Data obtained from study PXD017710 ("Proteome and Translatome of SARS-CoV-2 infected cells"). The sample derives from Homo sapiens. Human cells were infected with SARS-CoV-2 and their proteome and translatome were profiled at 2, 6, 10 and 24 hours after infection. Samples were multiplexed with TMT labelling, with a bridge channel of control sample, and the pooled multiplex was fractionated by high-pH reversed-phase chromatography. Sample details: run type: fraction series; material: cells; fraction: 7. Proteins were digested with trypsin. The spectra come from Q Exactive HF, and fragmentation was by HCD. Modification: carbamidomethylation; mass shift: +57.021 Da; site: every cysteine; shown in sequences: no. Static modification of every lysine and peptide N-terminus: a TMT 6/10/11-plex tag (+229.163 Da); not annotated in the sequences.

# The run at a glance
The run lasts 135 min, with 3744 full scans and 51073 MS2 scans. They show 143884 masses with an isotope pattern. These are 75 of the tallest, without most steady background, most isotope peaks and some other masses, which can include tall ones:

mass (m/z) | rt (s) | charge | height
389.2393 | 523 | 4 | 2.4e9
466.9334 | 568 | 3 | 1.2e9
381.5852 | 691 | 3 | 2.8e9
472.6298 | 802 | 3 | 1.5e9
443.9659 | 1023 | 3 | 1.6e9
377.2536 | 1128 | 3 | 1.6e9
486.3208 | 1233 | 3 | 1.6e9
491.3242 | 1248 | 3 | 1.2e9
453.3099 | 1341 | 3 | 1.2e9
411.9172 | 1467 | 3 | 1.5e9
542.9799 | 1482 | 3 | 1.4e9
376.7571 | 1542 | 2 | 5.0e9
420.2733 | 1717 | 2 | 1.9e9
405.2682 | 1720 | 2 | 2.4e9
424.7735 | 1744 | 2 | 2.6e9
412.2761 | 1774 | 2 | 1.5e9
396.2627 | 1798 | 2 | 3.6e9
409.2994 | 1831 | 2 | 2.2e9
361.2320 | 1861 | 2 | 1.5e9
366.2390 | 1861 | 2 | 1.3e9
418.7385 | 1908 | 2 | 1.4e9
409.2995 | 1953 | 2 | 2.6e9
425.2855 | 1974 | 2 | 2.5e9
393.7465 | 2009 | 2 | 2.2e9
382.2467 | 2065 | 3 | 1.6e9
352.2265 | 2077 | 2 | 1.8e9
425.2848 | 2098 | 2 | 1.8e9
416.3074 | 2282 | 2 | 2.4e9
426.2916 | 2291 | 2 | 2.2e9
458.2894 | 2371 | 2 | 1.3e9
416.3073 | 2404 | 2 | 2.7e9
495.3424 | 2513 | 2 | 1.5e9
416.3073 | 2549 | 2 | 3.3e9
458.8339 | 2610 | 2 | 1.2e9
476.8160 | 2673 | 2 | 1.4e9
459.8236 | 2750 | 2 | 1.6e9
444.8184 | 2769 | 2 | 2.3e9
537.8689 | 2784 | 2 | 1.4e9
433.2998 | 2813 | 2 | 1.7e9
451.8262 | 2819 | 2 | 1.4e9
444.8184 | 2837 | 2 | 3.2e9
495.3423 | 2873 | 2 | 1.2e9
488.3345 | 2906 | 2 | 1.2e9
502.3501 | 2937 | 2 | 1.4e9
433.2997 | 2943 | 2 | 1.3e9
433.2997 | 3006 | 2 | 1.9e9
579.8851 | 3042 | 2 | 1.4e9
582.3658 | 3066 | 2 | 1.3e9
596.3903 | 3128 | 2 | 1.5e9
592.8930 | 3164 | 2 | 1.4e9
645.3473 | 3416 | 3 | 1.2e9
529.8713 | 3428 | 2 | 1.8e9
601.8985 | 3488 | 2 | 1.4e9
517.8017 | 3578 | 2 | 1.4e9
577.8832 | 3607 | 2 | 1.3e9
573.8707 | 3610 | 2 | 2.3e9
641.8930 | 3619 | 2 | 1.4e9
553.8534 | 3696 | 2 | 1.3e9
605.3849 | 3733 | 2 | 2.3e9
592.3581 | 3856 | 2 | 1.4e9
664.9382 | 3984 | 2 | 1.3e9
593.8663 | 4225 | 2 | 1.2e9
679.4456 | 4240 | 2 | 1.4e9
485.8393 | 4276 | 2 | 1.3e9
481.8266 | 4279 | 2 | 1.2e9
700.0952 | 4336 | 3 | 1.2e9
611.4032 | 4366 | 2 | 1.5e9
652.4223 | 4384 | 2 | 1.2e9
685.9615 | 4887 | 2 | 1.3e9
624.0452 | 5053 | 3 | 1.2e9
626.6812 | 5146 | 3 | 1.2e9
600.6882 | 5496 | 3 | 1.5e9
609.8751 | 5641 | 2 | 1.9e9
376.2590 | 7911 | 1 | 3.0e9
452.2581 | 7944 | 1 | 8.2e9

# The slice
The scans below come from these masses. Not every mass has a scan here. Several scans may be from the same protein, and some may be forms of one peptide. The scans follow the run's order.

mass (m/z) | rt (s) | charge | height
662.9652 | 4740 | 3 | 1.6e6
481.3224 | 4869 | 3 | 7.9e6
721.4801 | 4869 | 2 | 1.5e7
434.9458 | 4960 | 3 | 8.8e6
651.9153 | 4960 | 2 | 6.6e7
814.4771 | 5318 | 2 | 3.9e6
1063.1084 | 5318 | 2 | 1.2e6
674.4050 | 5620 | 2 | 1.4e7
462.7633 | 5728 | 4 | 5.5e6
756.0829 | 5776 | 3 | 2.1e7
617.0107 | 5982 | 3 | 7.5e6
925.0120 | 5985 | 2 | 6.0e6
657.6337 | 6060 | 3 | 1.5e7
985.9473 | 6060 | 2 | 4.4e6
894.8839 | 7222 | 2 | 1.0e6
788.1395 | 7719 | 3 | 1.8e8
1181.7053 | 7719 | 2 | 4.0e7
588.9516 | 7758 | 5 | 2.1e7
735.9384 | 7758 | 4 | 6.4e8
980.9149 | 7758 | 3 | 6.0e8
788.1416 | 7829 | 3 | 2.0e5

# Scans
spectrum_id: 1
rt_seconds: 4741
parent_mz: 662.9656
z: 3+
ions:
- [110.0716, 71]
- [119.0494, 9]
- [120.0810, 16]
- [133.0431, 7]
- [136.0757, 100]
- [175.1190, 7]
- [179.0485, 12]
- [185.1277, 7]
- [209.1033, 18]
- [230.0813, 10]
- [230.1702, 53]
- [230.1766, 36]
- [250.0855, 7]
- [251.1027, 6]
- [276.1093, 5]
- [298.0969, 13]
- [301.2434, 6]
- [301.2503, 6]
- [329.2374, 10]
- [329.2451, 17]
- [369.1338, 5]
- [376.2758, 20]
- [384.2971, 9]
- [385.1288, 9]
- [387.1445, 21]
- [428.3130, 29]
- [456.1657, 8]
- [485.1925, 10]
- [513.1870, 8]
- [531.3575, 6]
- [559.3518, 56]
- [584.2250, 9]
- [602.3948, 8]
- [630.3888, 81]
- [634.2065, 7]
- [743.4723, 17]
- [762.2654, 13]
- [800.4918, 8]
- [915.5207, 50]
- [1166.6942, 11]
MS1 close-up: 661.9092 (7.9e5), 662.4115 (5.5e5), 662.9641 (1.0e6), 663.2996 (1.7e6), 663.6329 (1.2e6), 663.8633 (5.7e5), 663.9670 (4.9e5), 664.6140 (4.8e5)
Peak annotations: 179.0485 (y1), 250.0855 (y2), 387.1445 (y3), 634.2065 (y5), 762.2654 (y7), 329.2374 (b1), 428.3130 (b2), 559.3518 (b3), 630.3888 (b4), 743.4723 (b5), 800.4918 (b6), 915.5207 (b7), 369.1338 (y3-H2O), 301.2434 (a1), 531.3575 (a3), 602.3948 (a4), 185.1277 (internal AL), 209.1033 (internal HA), 298.0969 (internal CH), 385.1288 (internal SCH), 456.1657 (internal ASCH), 110.0716 (Imm-H), 133.0431 (Imm-C(cam)), 136.0757 (Imm-Y), 230.1702 (cleaved tag)
Proposed sequence: VVMALGDYM[+15.9949]GASCHAC
ID confidence: very strong, 99%

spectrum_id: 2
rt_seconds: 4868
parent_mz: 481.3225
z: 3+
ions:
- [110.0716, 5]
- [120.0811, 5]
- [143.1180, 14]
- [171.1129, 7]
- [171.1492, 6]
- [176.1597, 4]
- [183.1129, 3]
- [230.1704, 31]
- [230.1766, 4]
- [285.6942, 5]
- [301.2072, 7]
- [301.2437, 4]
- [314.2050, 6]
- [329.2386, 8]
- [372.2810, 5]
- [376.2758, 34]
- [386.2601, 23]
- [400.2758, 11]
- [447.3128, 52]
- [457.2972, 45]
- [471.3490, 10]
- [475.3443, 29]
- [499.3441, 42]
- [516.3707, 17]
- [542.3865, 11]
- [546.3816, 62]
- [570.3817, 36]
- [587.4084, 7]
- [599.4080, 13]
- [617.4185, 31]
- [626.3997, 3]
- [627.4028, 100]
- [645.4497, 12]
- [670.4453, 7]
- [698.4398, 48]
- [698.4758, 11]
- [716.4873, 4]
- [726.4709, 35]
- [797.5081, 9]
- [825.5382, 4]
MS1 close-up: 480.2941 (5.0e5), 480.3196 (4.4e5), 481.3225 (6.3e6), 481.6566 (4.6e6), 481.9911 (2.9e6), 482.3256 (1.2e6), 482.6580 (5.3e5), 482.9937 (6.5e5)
Peak annotations: 447.3128 (y2), 546.3816 (y3), 617.4185 (y4), 716.4873 (y5), 329.2386 (b1), 386.2601 (b2), 499.3441 (b3), 627.4028 (b4), 726.4709 (b5), 825.5382 (b6), 599.4080 (y4-H2O), 301.2437 (a1), 471.3490 (a3), 698.4758 (a5), 143.1180 (internal GL-CO), 171.1129 (internal GL), 230.1704 (cleaved tag)
Proposed sequence: VGLQVVAVKA
ID confidence: very strong, 99%

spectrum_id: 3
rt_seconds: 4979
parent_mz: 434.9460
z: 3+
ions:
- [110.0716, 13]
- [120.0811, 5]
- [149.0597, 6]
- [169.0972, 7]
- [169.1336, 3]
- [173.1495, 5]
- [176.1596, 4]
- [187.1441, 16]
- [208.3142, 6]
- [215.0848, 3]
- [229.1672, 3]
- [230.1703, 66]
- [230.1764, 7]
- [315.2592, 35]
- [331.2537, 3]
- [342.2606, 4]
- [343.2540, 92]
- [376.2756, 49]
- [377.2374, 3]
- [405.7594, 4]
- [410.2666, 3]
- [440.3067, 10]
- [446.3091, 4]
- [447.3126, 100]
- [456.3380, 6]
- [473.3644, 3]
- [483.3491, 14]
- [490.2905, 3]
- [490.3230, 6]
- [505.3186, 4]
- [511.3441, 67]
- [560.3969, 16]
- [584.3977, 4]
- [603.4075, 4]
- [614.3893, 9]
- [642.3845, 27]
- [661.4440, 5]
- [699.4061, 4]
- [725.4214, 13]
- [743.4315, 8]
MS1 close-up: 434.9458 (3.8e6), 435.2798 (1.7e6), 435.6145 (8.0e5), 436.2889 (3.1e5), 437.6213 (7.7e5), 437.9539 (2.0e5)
Peak annotations: 376.2756 (y1), 447.3126 (y2), 560.3969 (y3), 661.4440 (y4), 343.2540 (b1), 440.3067 (b2), 511.3441 (b3), 642.3845 (b4), 743.4315 (b5), 725.4214 (b5-H2O), 315.2592 (a1), 483.3491 (a3), 614.3893 (a4), 169.0972 (internal PA), 230.1703 (cleaved tag)
Proposed sequence: IPAMTIAK
ID confidence: very strong, 99%

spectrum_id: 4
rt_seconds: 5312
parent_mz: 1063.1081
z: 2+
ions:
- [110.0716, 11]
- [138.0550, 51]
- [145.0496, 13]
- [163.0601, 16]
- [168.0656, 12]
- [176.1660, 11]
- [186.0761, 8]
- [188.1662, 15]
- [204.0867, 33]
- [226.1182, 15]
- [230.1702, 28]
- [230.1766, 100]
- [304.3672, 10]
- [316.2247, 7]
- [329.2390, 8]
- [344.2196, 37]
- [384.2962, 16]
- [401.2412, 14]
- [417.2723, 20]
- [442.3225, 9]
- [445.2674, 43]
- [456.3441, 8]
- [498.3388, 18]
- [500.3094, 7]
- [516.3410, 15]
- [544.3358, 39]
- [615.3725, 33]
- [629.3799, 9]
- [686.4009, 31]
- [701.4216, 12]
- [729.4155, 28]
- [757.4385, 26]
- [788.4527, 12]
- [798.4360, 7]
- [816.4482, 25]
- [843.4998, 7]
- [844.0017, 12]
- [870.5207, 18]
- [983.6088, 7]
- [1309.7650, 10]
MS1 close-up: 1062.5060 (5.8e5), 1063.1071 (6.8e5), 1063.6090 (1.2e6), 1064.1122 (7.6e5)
Peak annotations: -
Proposed sequence: no peptide assigned

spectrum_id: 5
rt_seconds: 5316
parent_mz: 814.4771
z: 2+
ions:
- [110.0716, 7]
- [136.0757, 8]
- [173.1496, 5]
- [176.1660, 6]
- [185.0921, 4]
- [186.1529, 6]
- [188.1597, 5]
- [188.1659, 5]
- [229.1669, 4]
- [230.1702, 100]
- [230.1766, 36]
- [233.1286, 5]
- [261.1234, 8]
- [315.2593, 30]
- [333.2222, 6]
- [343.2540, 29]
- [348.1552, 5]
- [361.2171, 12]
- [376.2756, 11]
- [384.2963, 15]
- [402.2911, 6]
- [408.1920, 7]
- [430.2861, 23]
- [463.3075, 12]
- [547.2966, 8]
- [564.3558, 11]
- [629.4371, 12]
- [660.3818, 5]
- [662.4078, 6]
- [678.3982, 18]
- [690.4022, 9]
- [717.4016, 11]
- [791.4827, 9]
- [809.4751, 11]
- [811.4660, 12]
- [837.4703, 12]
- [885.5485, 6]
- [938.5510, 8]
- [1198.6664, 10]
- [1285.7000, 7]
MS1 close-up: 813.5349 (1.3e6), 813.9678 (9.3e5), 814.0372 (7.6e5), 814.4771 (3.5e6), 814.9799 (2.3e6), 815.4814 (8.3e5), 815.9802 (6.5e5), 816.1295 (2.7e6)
Peak annotations: 376.2756 (y1), 463.3075 (y2), 564.3558 (y3), 678.3982 (y4), 791.4827 (y5), 938.5510 (y6), 1198.6664 (y8), 1285.7000 (y9), 343.2540 (b1), 430.2861 (b2), 690.4022 (b4), 837.4703 (b5), 660.3818 (y4-H2O), 315.2593 (a1), 402.2911 (a2), 662.4078 (a4), 809.4751 (a5), 185.0921 (internal SP), 233.1286 (internal PY-CO), 261.1234 (internal PY), 348.1552 (internal SPY), 408.1920 (internal PYF), 136.0757 (Imm-Y), 230.1702 (cleaved tag)
Proposed sequence: ISPYFINTSK
ID confidence: very strong, 99%

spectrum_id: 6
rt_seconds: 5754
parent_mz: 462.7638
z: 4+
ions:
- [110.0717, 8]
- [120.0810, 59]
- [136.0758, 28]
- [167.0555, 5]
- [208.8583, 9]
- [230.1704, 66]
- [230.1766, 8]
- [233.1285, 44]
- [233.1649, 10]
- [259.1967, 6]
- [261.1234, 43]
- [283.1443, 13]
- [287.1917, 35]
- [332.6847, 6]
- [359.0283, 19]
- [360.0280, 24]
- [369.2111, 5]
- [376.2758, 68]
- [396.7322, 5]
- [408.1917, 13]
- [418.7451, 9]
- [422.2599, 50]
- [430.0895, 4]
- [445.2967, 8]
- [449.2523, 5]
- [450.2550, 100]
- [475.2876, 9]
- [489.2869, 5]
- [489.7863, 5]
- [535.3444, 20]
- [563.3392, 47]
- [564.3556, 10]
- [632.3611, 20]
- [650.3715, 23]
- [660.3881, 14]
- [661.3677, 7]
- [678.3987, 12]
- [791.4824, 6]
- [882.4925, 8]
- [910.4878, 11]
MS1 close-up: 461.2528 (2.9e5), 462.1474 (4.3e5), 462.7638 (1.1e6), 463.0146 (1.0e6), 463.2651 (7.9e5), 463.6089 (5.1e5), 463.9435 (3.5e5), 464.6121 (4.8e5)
Compared with scan 5, the neutral mass is about 220.09 Da heavier. Shared peaks include scan 5's y1, y3, y4 and y5. Moved by the same mass: scan 5's b1 to 563.3392 (b3 here), b2 to 650.3715 (b4 here), b4 to 910.4878 (b6 here).
Peak annotations: 376.2758 (y1), 564.3556 (y3), 678.3987 (y4), 791.4824 (y5), 287.1917 (b1), 450.2550 (b2), 563.3392 (b3), 650.3715 (b4), 910.4878 (b6), 445.2967 (y2-H2O), 660.3881 (y4-H2O), 661.3677 (y4-NH3), 632.3611 (b4-H2O), 259.1967 (a1), 422.2599 (a2), 535.3444 (a3), 882.4925 (a6), 233.1285 (internal PY-CO), 261.1234 (internal PY), 408.1917 (internal PYF), 120.0810 (Imm-F), 136.0758 (Imm-Y), 230.1704 (cleaved tag)
Proposed sequence: GYISPYFINTSK
ID confidence: very strong, 99%

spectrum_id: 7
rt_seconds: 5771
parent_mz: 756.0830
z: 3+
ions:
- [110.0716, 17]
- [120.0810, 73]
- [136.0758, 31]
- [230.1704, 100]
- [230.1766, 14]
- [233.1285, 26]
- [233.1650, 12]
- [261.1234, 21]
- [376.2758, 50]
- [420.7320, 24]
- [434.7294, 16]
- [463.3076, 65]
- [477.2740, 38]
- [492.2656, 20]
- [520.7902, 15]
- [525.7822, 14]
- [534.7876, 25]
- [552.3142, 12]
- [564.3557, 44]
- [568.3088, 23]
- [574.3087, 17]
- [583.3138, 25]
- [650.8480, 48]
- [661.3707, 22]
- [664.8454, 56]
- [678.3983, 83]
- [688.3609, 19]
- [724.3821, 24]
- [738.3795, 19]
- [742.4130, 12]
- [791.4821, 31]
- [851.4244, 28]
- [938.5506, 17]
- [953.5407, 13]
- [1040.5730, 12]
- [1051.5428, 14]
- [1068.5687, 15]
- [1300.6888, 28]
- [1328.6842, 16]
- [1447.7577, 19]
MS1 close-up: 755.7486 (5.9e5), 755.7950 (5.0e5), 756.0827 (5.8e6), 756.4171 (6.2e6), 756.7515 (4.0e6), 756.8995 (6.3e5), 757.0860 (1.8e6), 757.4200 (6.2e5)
Against scan 6, this peptide measures about 418.20 Da heavier. Recurring here: scan 6's y1, y3, y4 and y5. Moved by the same mass: scan 6's b4 to 1068.5687 (b7 here), b6 to 1328.6842 (b9 here).
Peak annotations: 376.2758 (y1), 463.3076 (y2), 564.3557 (y3), 678.3983 (y4), 791.4821 (y5), 938.5506 (y6), 492.2656 (b2), 434.7294 (b5 2+), 1068.5687 (b7), 534.7876 (b7 2+), 583.3138 (b8 2+), 1328.6842 (b9), 664.8454 (b9 2+), 738.3795 (b10 2+), 661.3707 (y4-NH3), 688.3609 (b4-NH3), 851.4244 (b5-NH3), 1051.5428 (b7-NH3), 525.7822 (b7-H2O 2+), 574.3087 (b8-H2O 2+), 1040.5730 (a7), 1300.6888 (a9), 233.1285 (internal PY-CO), 261.1234 (internal PY), 120.0810 (Imm-F), 136.0758 (Imm-Y), 230.1704 (cleaved tag)
Proposed sequence: FDRGYISPYFINTSK
ID confidence: very strong, 99%

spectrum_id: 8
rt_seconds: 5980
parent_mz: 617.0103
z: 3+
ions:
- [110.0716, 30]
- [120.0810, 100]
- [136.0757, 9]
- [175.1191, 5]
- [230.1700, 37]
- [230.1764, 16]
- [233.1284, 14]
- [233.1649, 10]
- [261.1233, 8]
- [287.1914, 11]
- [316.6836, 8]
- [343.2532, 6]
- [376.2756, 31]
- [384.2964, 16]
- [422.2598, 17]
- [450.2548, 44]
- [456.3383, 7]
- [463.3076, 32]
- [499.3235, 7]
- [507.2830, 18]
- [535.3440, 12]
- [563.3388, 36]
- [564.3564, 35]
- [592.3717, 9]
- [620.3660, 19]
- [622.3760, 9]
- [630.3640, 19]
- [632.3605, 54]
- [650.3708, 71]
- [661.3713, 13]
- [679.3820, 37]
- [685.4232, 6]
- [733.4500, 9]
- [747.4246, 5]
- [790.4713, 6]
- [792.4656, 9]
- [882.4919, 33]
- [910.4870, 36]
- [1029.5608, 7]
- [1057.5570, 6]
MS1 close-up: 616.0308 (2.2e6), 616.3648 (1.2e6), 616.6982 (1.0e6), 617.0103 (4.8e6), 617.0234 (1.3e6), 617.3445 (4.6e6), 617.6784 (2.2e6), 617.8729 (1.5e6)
Compared with scan 6, this peptide measures about 0.98 Da heavier. Recurring here: scan 6's b1, b2, b3, b4, b6, y1 and y3. Shifted by that mass: scan 6's y4 to 679.3820, y5 to 792.4656.
Peak annotations: 376.2756 (y1), 463.3076 (y2), 564.3564 (y3), 679.3820 (y4), 792.4656 (y5), 287.1914 (b1), 450.2548 (b2), 563.3388 (b3), 650.3708 (b4), 747.4246 (b5), 910.4870 (b6), 1057.5570 (b7), 661.3713 (y4-H2O), 632.3605 (b4-H2O), 422.2598 (a2), 535.3440 (a3), 622.3760 (a4), 882.4919 (a6), 1029.5608 (a7), 233.1284 (internal PY-CO), 261.1233 (internal PY), 120.0810 (Imm-F), 136.0757 (Imm-Y), 230.1700 (cleaved tag)
Proposed sequence: GYISPYFIN[+0.9840]TSK
ID confidence: very strong, 99%

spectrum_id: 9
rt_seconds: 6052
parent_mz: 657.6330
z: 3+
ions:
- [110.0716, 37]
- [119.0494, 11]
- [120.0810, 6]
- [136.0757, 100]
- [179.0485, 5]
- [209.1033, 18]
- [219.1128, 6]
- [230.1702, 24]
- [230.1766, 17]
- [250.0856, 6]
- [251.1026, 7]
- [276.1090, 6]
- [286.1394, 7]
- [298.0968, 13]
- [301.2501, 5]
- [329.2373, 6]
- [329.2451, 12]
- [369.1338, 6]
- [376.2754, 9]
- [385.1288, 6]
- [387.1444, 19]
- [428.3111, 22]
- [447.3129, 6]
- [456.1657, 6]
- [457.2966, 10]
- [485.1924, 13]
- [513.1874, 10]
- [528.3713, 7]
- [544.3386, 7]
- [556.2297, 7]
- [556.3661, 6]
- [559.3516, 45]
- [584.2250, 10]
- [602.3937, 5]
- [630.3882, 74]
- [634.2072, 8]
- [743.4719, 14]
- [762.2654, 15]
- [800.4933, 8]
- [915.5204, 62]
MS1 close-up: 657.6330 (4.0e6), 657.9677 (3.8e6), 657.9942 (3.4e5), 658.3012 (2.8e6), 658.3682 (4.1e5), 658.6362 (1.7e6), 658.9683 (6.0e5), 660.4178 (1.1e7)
Relative to scan 1, the neutral mass is about 16.00 Da lighter. Shared peaks include that scan's b5, b6, b7, y1, y2, y3, y5 and y7.
Peak annotations: 179.0485 (y1), 250.0856 (y2), 387.1444 (y3), 634.2072 (y5), 762.2654 (y7), 329.2373 (b1), 428.3111 (b2), 559.3516 (b3), 630.3882 (b4), 743.4719 (b5), 800.4933 (b6), 915.5204 (b7), 369.1338 (y3-H2O), 602.3937 (a4), 209.1033 (internal HA), 286.1394 (internal LGD), 298.0968 (internal CH), 385.1288 (internal SCH), 456.1657 (internal ASCH), 110.0716 (Imm-H), 136.0757 (Imm-Y), 230.1702 (cleaved tag)
Proposed sequence: VVMALGDYMGASCHAC
ID confidence: very strong, 99%

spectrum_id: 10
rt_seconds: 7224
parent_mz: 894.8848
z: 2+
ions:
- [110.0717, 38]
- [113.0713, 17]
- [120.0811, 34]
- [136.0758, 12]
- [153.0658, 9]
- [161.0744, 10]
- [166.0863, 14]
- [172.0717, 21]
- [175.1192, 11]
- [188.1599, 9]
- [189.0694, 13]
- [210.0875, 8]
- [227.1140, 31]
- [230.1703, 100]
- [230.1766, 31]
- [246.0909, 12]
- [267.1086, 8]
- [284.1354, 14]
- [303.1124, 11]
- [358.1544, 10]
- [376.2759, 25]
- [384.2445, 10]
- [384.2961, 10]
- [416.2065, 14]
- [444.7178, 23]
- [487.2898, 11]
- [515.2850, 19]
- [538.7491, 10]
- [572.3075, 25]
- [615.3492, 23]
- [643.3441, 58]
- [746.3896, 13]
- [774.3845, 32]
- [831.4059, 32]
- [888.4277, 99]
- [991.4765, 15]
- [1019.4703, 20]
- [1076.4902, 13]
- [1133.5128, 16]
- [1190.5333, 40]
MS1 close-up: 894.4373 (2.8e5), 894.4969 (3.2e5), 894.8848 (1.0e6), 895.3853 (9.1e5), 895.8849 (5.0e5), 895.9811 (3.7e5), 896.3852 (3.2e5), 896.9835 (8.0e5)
Peak annotations: 166.0863 (y1), 384.2445 (b2), 515.2850 (b3), 572.3075 (b4), 643.3441 (b5), 774.3845 (b6), 831.4059 (b7), 888.4277 (b8), 1019.4703 (b9), 1076.4902 (b10), 1133.5128 (b11), 1190.5333 (b12), 487.2898 (a3), 615.3492 (a5), 746.3896 (a6), 991.4765 (a9), 161.0744 (internal GM-CO), 172.0717 (internal GGG), 189.0694 (internal GM), 246.0909 (internal GMG), 303.1124 (internal GGMG), 120.0811 (Imm-F), 230.1703 (cleaved tag)
Proposed sequence: PGMGAMGGMGGGMGGGMF
ID confidence: very strong, 99%

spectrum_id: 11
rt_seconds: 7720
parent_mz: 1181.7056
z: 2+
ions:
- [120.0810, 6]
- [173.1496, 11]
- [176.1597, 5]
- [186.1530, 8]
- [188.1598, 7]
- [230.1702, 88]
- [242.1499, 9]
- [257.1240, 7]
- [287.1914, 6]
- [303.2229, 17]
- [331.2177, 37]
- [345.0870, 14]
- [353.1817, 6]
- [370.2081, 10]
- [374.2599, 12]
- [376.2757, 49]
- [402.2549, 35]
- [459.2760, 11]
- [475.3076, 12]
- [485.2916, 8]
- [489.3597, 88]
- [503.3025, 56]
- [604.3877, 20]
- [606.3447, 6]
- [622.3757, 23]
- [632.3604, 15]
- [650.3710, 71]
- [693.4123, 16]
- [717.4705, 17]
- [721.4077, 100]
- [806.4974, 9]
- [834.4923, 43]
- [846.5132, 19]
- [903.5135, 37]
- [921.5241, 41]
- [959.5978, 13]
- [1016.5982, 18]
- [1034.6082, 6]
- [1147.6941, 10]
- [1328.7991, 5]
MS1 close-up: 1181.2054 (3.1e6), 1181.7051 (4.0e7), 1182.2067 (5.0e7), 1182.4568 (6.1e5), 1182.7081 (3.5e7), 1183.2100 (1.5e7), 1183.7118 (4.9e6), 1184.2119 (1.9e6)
Peak annotations: 376.2757 (y1), 489.3597 (y2), 604.3877 (y3), 717.4705 (y4), 846.5132 (y5), 959.5978 (y6), 1328.7991 (y9), 1016.5982 (y16 2+), 331.2177 (b1), 402.2549 (b2), 503.3025 (b3), 650.3710 (b4), 721.4077 (b5), 834.4923 (b6), 921.5241 (b7), 1034.6082 (b8), 1147.6941 (b9), 485.2916 (b3-H2O), 632.3604 (b4-H2O), 903.5135 (b7-H2O), 303.2229 (a1), 374.2599 (a2), 475.3076 (a3), 622.3757 (a4), 693.4123 (a5), 806.4974 (a6), 242.1499 (internal LQ), 257.1240 (internal QQ), 370.2081 (internal LQQ), 120.0810 (Imm-F), 230.1702 (cleaved tag)
Proposed sequence: TATFAISILQQIELDLK
ID confidence: very strong, 99%

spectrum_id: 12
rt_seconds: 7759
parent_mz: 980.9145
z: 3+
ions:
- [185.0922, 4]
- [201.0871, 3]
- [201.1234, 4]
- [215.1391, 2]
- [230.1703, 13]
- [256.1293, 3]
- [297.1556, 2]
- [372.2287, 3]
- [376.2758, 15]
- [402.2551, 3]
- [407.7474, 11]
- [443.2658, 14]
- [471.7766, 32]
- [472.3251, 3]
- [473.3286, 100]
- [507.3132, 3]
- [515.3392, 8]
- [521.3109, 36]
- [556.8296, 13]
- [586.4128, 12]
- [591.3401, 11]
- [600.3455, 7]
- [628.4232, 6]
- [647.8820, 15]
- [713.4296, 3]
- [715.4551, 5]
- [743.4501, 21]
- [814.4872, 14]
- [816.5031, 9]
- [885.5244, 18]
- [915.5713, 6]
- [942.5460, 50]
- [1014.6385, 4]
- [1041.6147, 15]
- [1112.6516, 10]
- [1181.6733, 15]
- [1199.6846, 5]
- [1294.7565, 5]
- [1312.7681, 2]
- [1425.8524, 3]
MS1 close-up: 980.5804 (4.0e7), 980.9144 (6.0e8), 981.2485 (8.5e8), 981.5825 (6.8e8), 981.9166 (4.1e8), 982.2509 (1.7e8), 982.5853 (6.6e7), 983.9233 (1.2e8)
Peak annotations: 376.2758 (y1), 473.3286 (y2), 586.4128 (y3), 715.4551 (y4), 816.5031 (y5), 915.5713 (y6), 1014.6385 (y7), 402.2551 (b2), 515.3392 (b3), 628.4232 (b4), 743.4501 (b5), 814.4872 (b6), 885.5244 (b7), 942.5460 (b8), 1041.6147 (b9), 1112.6516 (b10), 1199.6846 (b11), 1312.7681 (b12), 1425.8524 (b13), 1181.6733 (b11-H2O), 1294.7565 (b12-H2O), 201.0871 (internal AE), 201.1234 (internal SL), 215.1391 (internal LT), 230.1703 (cleaved tag)
Proposed sequence: TALLDAAGVASLLTTAEVVVTEIPK
ID confidence: very strong, 99%

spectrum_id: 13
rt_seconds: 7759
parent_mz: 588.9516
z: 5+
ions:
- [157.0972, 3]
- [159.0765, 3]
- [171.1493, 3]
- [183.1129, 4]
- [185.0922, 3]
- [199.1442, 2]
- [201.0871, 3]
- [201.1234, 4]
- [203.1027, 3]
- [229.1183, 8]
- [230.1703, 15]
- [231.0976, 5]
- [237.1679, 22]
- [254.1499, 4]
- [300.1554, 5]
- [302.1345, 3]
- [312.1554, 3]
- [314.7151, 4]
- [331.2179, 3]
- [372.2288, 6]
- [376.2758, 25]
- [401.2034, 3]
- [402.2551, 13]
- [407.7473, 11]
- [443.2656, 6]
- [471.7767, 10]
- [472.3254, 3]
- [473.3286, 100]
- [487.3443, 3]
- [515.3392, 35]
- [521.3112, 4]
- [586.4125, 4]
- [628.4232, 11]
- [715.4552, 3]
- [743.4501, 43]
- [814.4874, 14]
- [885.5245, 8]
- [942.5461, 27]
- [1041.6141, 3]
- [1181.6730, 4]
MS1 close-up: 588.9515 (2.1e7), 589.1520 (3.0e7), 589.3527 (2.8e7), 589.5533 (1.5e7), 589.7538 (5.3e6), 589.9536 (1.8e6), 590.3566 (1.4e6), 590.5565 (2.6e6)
Same neutral mass as scan 12, at another charge and at about the same time. Recurring here: scan 12's b6, b7, b8, b9, y1, y2, y3 and y4.
Peak annotations: 376.2758 (y1), 473.3286 (y2), 237.1679 (y2 2+), 586.4125 (y3), 715.4552 (y4), 331.2179 (b1), 402.2551 (b2), 515.3392 (b3), 628.4232 (b4), 743.4501 (b5), 814.4874 (b6), 885.5245 (b7), 942.5461 (b8), 1041.6141 (b9), 1181.6730 (b11-H2O), 487.3443 (a3), 157.0972 (internal GV), 159.0765 (internal AS), 171.1493 (internal VV-CO), 183.1129 (internal SL-H2O), 185.0922 (internal TT-H2O), 199.1442 (internal VV), 201.0871 (internal AE), 201.1234 (internal SL), 203.1027 (internal TT), 229.1183 (internal LD), 231.0976 (internal TE), 300.1554 (internal LDA), 302.1345 (internal TAE), 401.2034 (internal TAEV), 230.1703 (cleaved tag)
Proposed sequence: TALLDAAGVASLLTTAEVVVTEIPK
ID confidence: very strong, 99%

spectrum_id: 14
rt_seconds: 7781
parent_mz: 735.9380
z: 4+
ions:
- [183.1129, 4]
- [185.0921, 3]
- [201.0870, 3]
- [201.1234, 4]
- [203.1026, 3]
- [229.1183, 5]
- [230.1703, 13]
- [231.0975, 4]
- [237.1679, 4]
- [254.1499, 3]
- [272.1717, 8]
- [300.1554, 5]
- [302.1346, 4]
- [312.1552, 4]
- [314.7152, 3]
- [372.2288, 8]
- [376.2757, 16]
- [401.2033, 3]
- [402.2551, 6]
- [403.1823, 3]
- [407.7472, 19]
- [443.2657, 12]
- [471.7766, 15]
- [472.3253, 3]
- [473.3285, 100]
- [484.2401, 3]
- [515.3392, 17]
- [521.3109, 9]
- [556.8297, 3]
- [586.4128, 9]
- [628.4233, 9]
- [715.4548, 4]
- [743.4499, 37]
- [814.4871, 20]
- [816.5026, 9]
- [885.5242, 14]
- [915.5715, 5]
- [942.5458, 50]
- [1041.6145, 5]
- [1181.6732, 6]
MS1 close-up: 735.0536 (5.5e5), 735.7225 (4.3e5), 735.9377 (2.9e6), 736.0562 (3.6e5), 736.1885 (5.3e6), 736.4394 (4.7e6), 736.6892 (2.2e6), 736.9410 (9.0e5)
The same neutral mass as scan 12, in a different charge state and at about the same time. Recurring here: that scan's b8, b9, y1, y2, y3, y4, y5 and y6.
Peak annotations: 376.2757 (y1), 473.3285 (y2), 237.1679 (y2 2+), 586.4128 (y3), 715.4548 (y4), 816.5026 (y5), 915.5715 (y6), 402.2551 (b2), 515.3392 (b3), 628.4233 (b4), 743.4499 (b5), 814.4871 (b6), 885.5242 (b7), 942.5458 (b8), 1041.6145 (b9), 1181.6732 (b11-H2O), 183.1129 (internal SL-H2O), 185.0921 (internal TT-H2O), 201.0870 (internal AE), 201.1234 (internal SL), 203.1026 (internal TT), 229.1183 (internal LD), 231.0975 (internal TE), 300.1554 (internal LDA), 302.1346 (internal TAE), 401.2033 (internal TAEV), 403.1823 (internal TTAE), 230.1703 (cleaved tag)
Proposed sequence: TALLDAAGVASLLTTAEVVVTEIPK
ID confidence: very strong, 99%

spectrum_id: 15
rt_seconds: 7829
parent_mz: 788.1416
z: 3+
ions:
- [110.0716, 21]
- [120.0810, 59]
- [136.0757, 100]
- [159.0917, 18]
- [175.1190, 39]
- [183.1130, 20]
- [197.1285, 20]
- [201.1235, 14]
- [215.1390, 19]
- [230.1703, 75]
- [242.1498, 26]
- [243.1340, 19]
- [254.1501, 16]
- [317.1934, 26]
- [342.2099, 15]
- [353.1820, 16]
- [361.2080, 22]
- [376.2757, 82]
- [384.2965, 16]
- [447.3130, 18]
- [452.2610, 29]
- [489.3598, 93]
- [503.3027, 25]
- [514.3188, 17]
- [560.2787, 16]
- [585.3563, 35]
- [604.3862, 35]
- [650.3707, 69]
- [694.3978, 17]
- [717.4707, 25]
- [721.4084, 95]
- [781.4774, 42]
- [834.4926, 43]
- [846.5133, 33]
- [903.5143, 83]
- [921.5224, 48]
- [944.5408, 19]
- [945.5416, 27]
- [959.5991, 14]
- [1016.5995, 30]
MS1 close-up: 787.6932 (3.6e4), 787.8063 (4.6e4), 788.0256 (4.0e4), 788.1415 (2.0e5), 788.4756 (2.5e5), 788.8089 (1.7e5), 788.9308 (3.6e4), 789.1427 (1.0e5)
The same neutral mass as scan 11, in a different charge state, but 2 min later. Shared peaks include scan 11's b7, y1, y2, y3, y4, y5, y6 and y16 2+.
Peak annotations: 376.2757 (y1), 489.3598 (y2), 604.3862 (y3), 717.4707 (y4), 846.5133 (y5), 959.5991 (y6), 1016.5995 (y16 2+), 503.3027 (b3), 650.3707 (b4), 721.4084 (b5), 834.4926 (b6), 921.5224 (b7), 903.5143 (b7-H2O), 183.1130 (internal IS-H2O), 201.1235 (internal IS), 215.1390 (internal IE-CO), 242.1498 (internal LQ), 243.1340 (internal IE), 120.0810 (Imm-F), 230.1703 (cleaved tag)
Proposed sequence: TATFAISILQQIELDLK
ID confidence: very strong, 99%

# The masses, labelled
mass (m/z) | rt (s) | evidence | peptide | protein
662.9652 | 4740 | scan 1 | VVMALGDYM[+15.9949]GASCHAC | EIF4A1
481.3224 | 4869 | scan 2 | VGLQVVAVKA | HSPD1
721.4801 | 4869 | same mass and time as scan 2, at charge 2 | VGLQVVAVKA | HSPD1
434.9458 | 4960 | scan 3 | IPAMTIAK | HSPD1
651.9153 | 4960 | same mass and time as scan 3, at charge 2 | IPAMTIAK | HSPD1
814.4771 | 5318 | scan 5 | ISPYFINTSK | HSPD1
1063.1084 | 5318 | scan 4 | unknown | -
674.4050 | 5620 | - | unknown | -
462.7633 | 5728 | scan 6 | GYISPYFINTSK | HSPD1
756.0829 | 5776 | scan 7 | FDRGYISPYFINTSK | HSPD1
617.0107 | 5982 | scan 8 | GYISPYFIN[+0.9840]TSK | HSPD1
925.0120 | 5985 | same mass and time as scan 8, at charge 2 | GYISPYFIN[+0.9840]TSK | HSPD1
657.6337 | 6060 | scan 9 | VVMALGDYMGASCHAC | EIF4A1
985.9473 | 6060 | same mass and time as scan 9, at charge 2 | VVMALGDYMGASCHAC | EIF4A1
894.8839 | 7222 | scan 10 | PGMGAMGGMGGGMGGGMF | HSPD1
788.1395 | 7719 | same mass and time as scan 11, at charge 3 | TATFAISILQQIELDLK | EIF4A1
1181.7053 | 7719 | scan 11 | TATFAISILQQIELDLK | EIF4A1
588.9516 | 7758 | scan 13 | TALLDAAGVASLLTTAEVVVTEIPK | HSPD1
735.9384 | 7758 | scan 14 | TALLDAAGVASLLTTAEVVVTEIPK | HSPD1
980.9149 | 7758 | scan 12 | TALLDAAGVASLLTTAEVVVTEIPK | HSPD1
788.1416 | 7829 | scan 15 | TATFAISILQQIELDLK | EIF4A1

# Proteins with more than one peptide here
- Scans 1, 9, 11 and 15: 2 peptides of Eukaryotic initiation factor 4A-I (EIF4A1, P60842). These scans cover residues 83-99 and 119-134 of its 406 residues.
- Scans 2, 3, 5, 6, 7, 8, 10, 12, 13 and 14: 7 peptides of 60 kDa heat shock protein, mitochondrial (HSPD1, P10809). These scans cover residues 219-233, 293-302, 474-481, 527-551 and 556-573 of its 573 residues.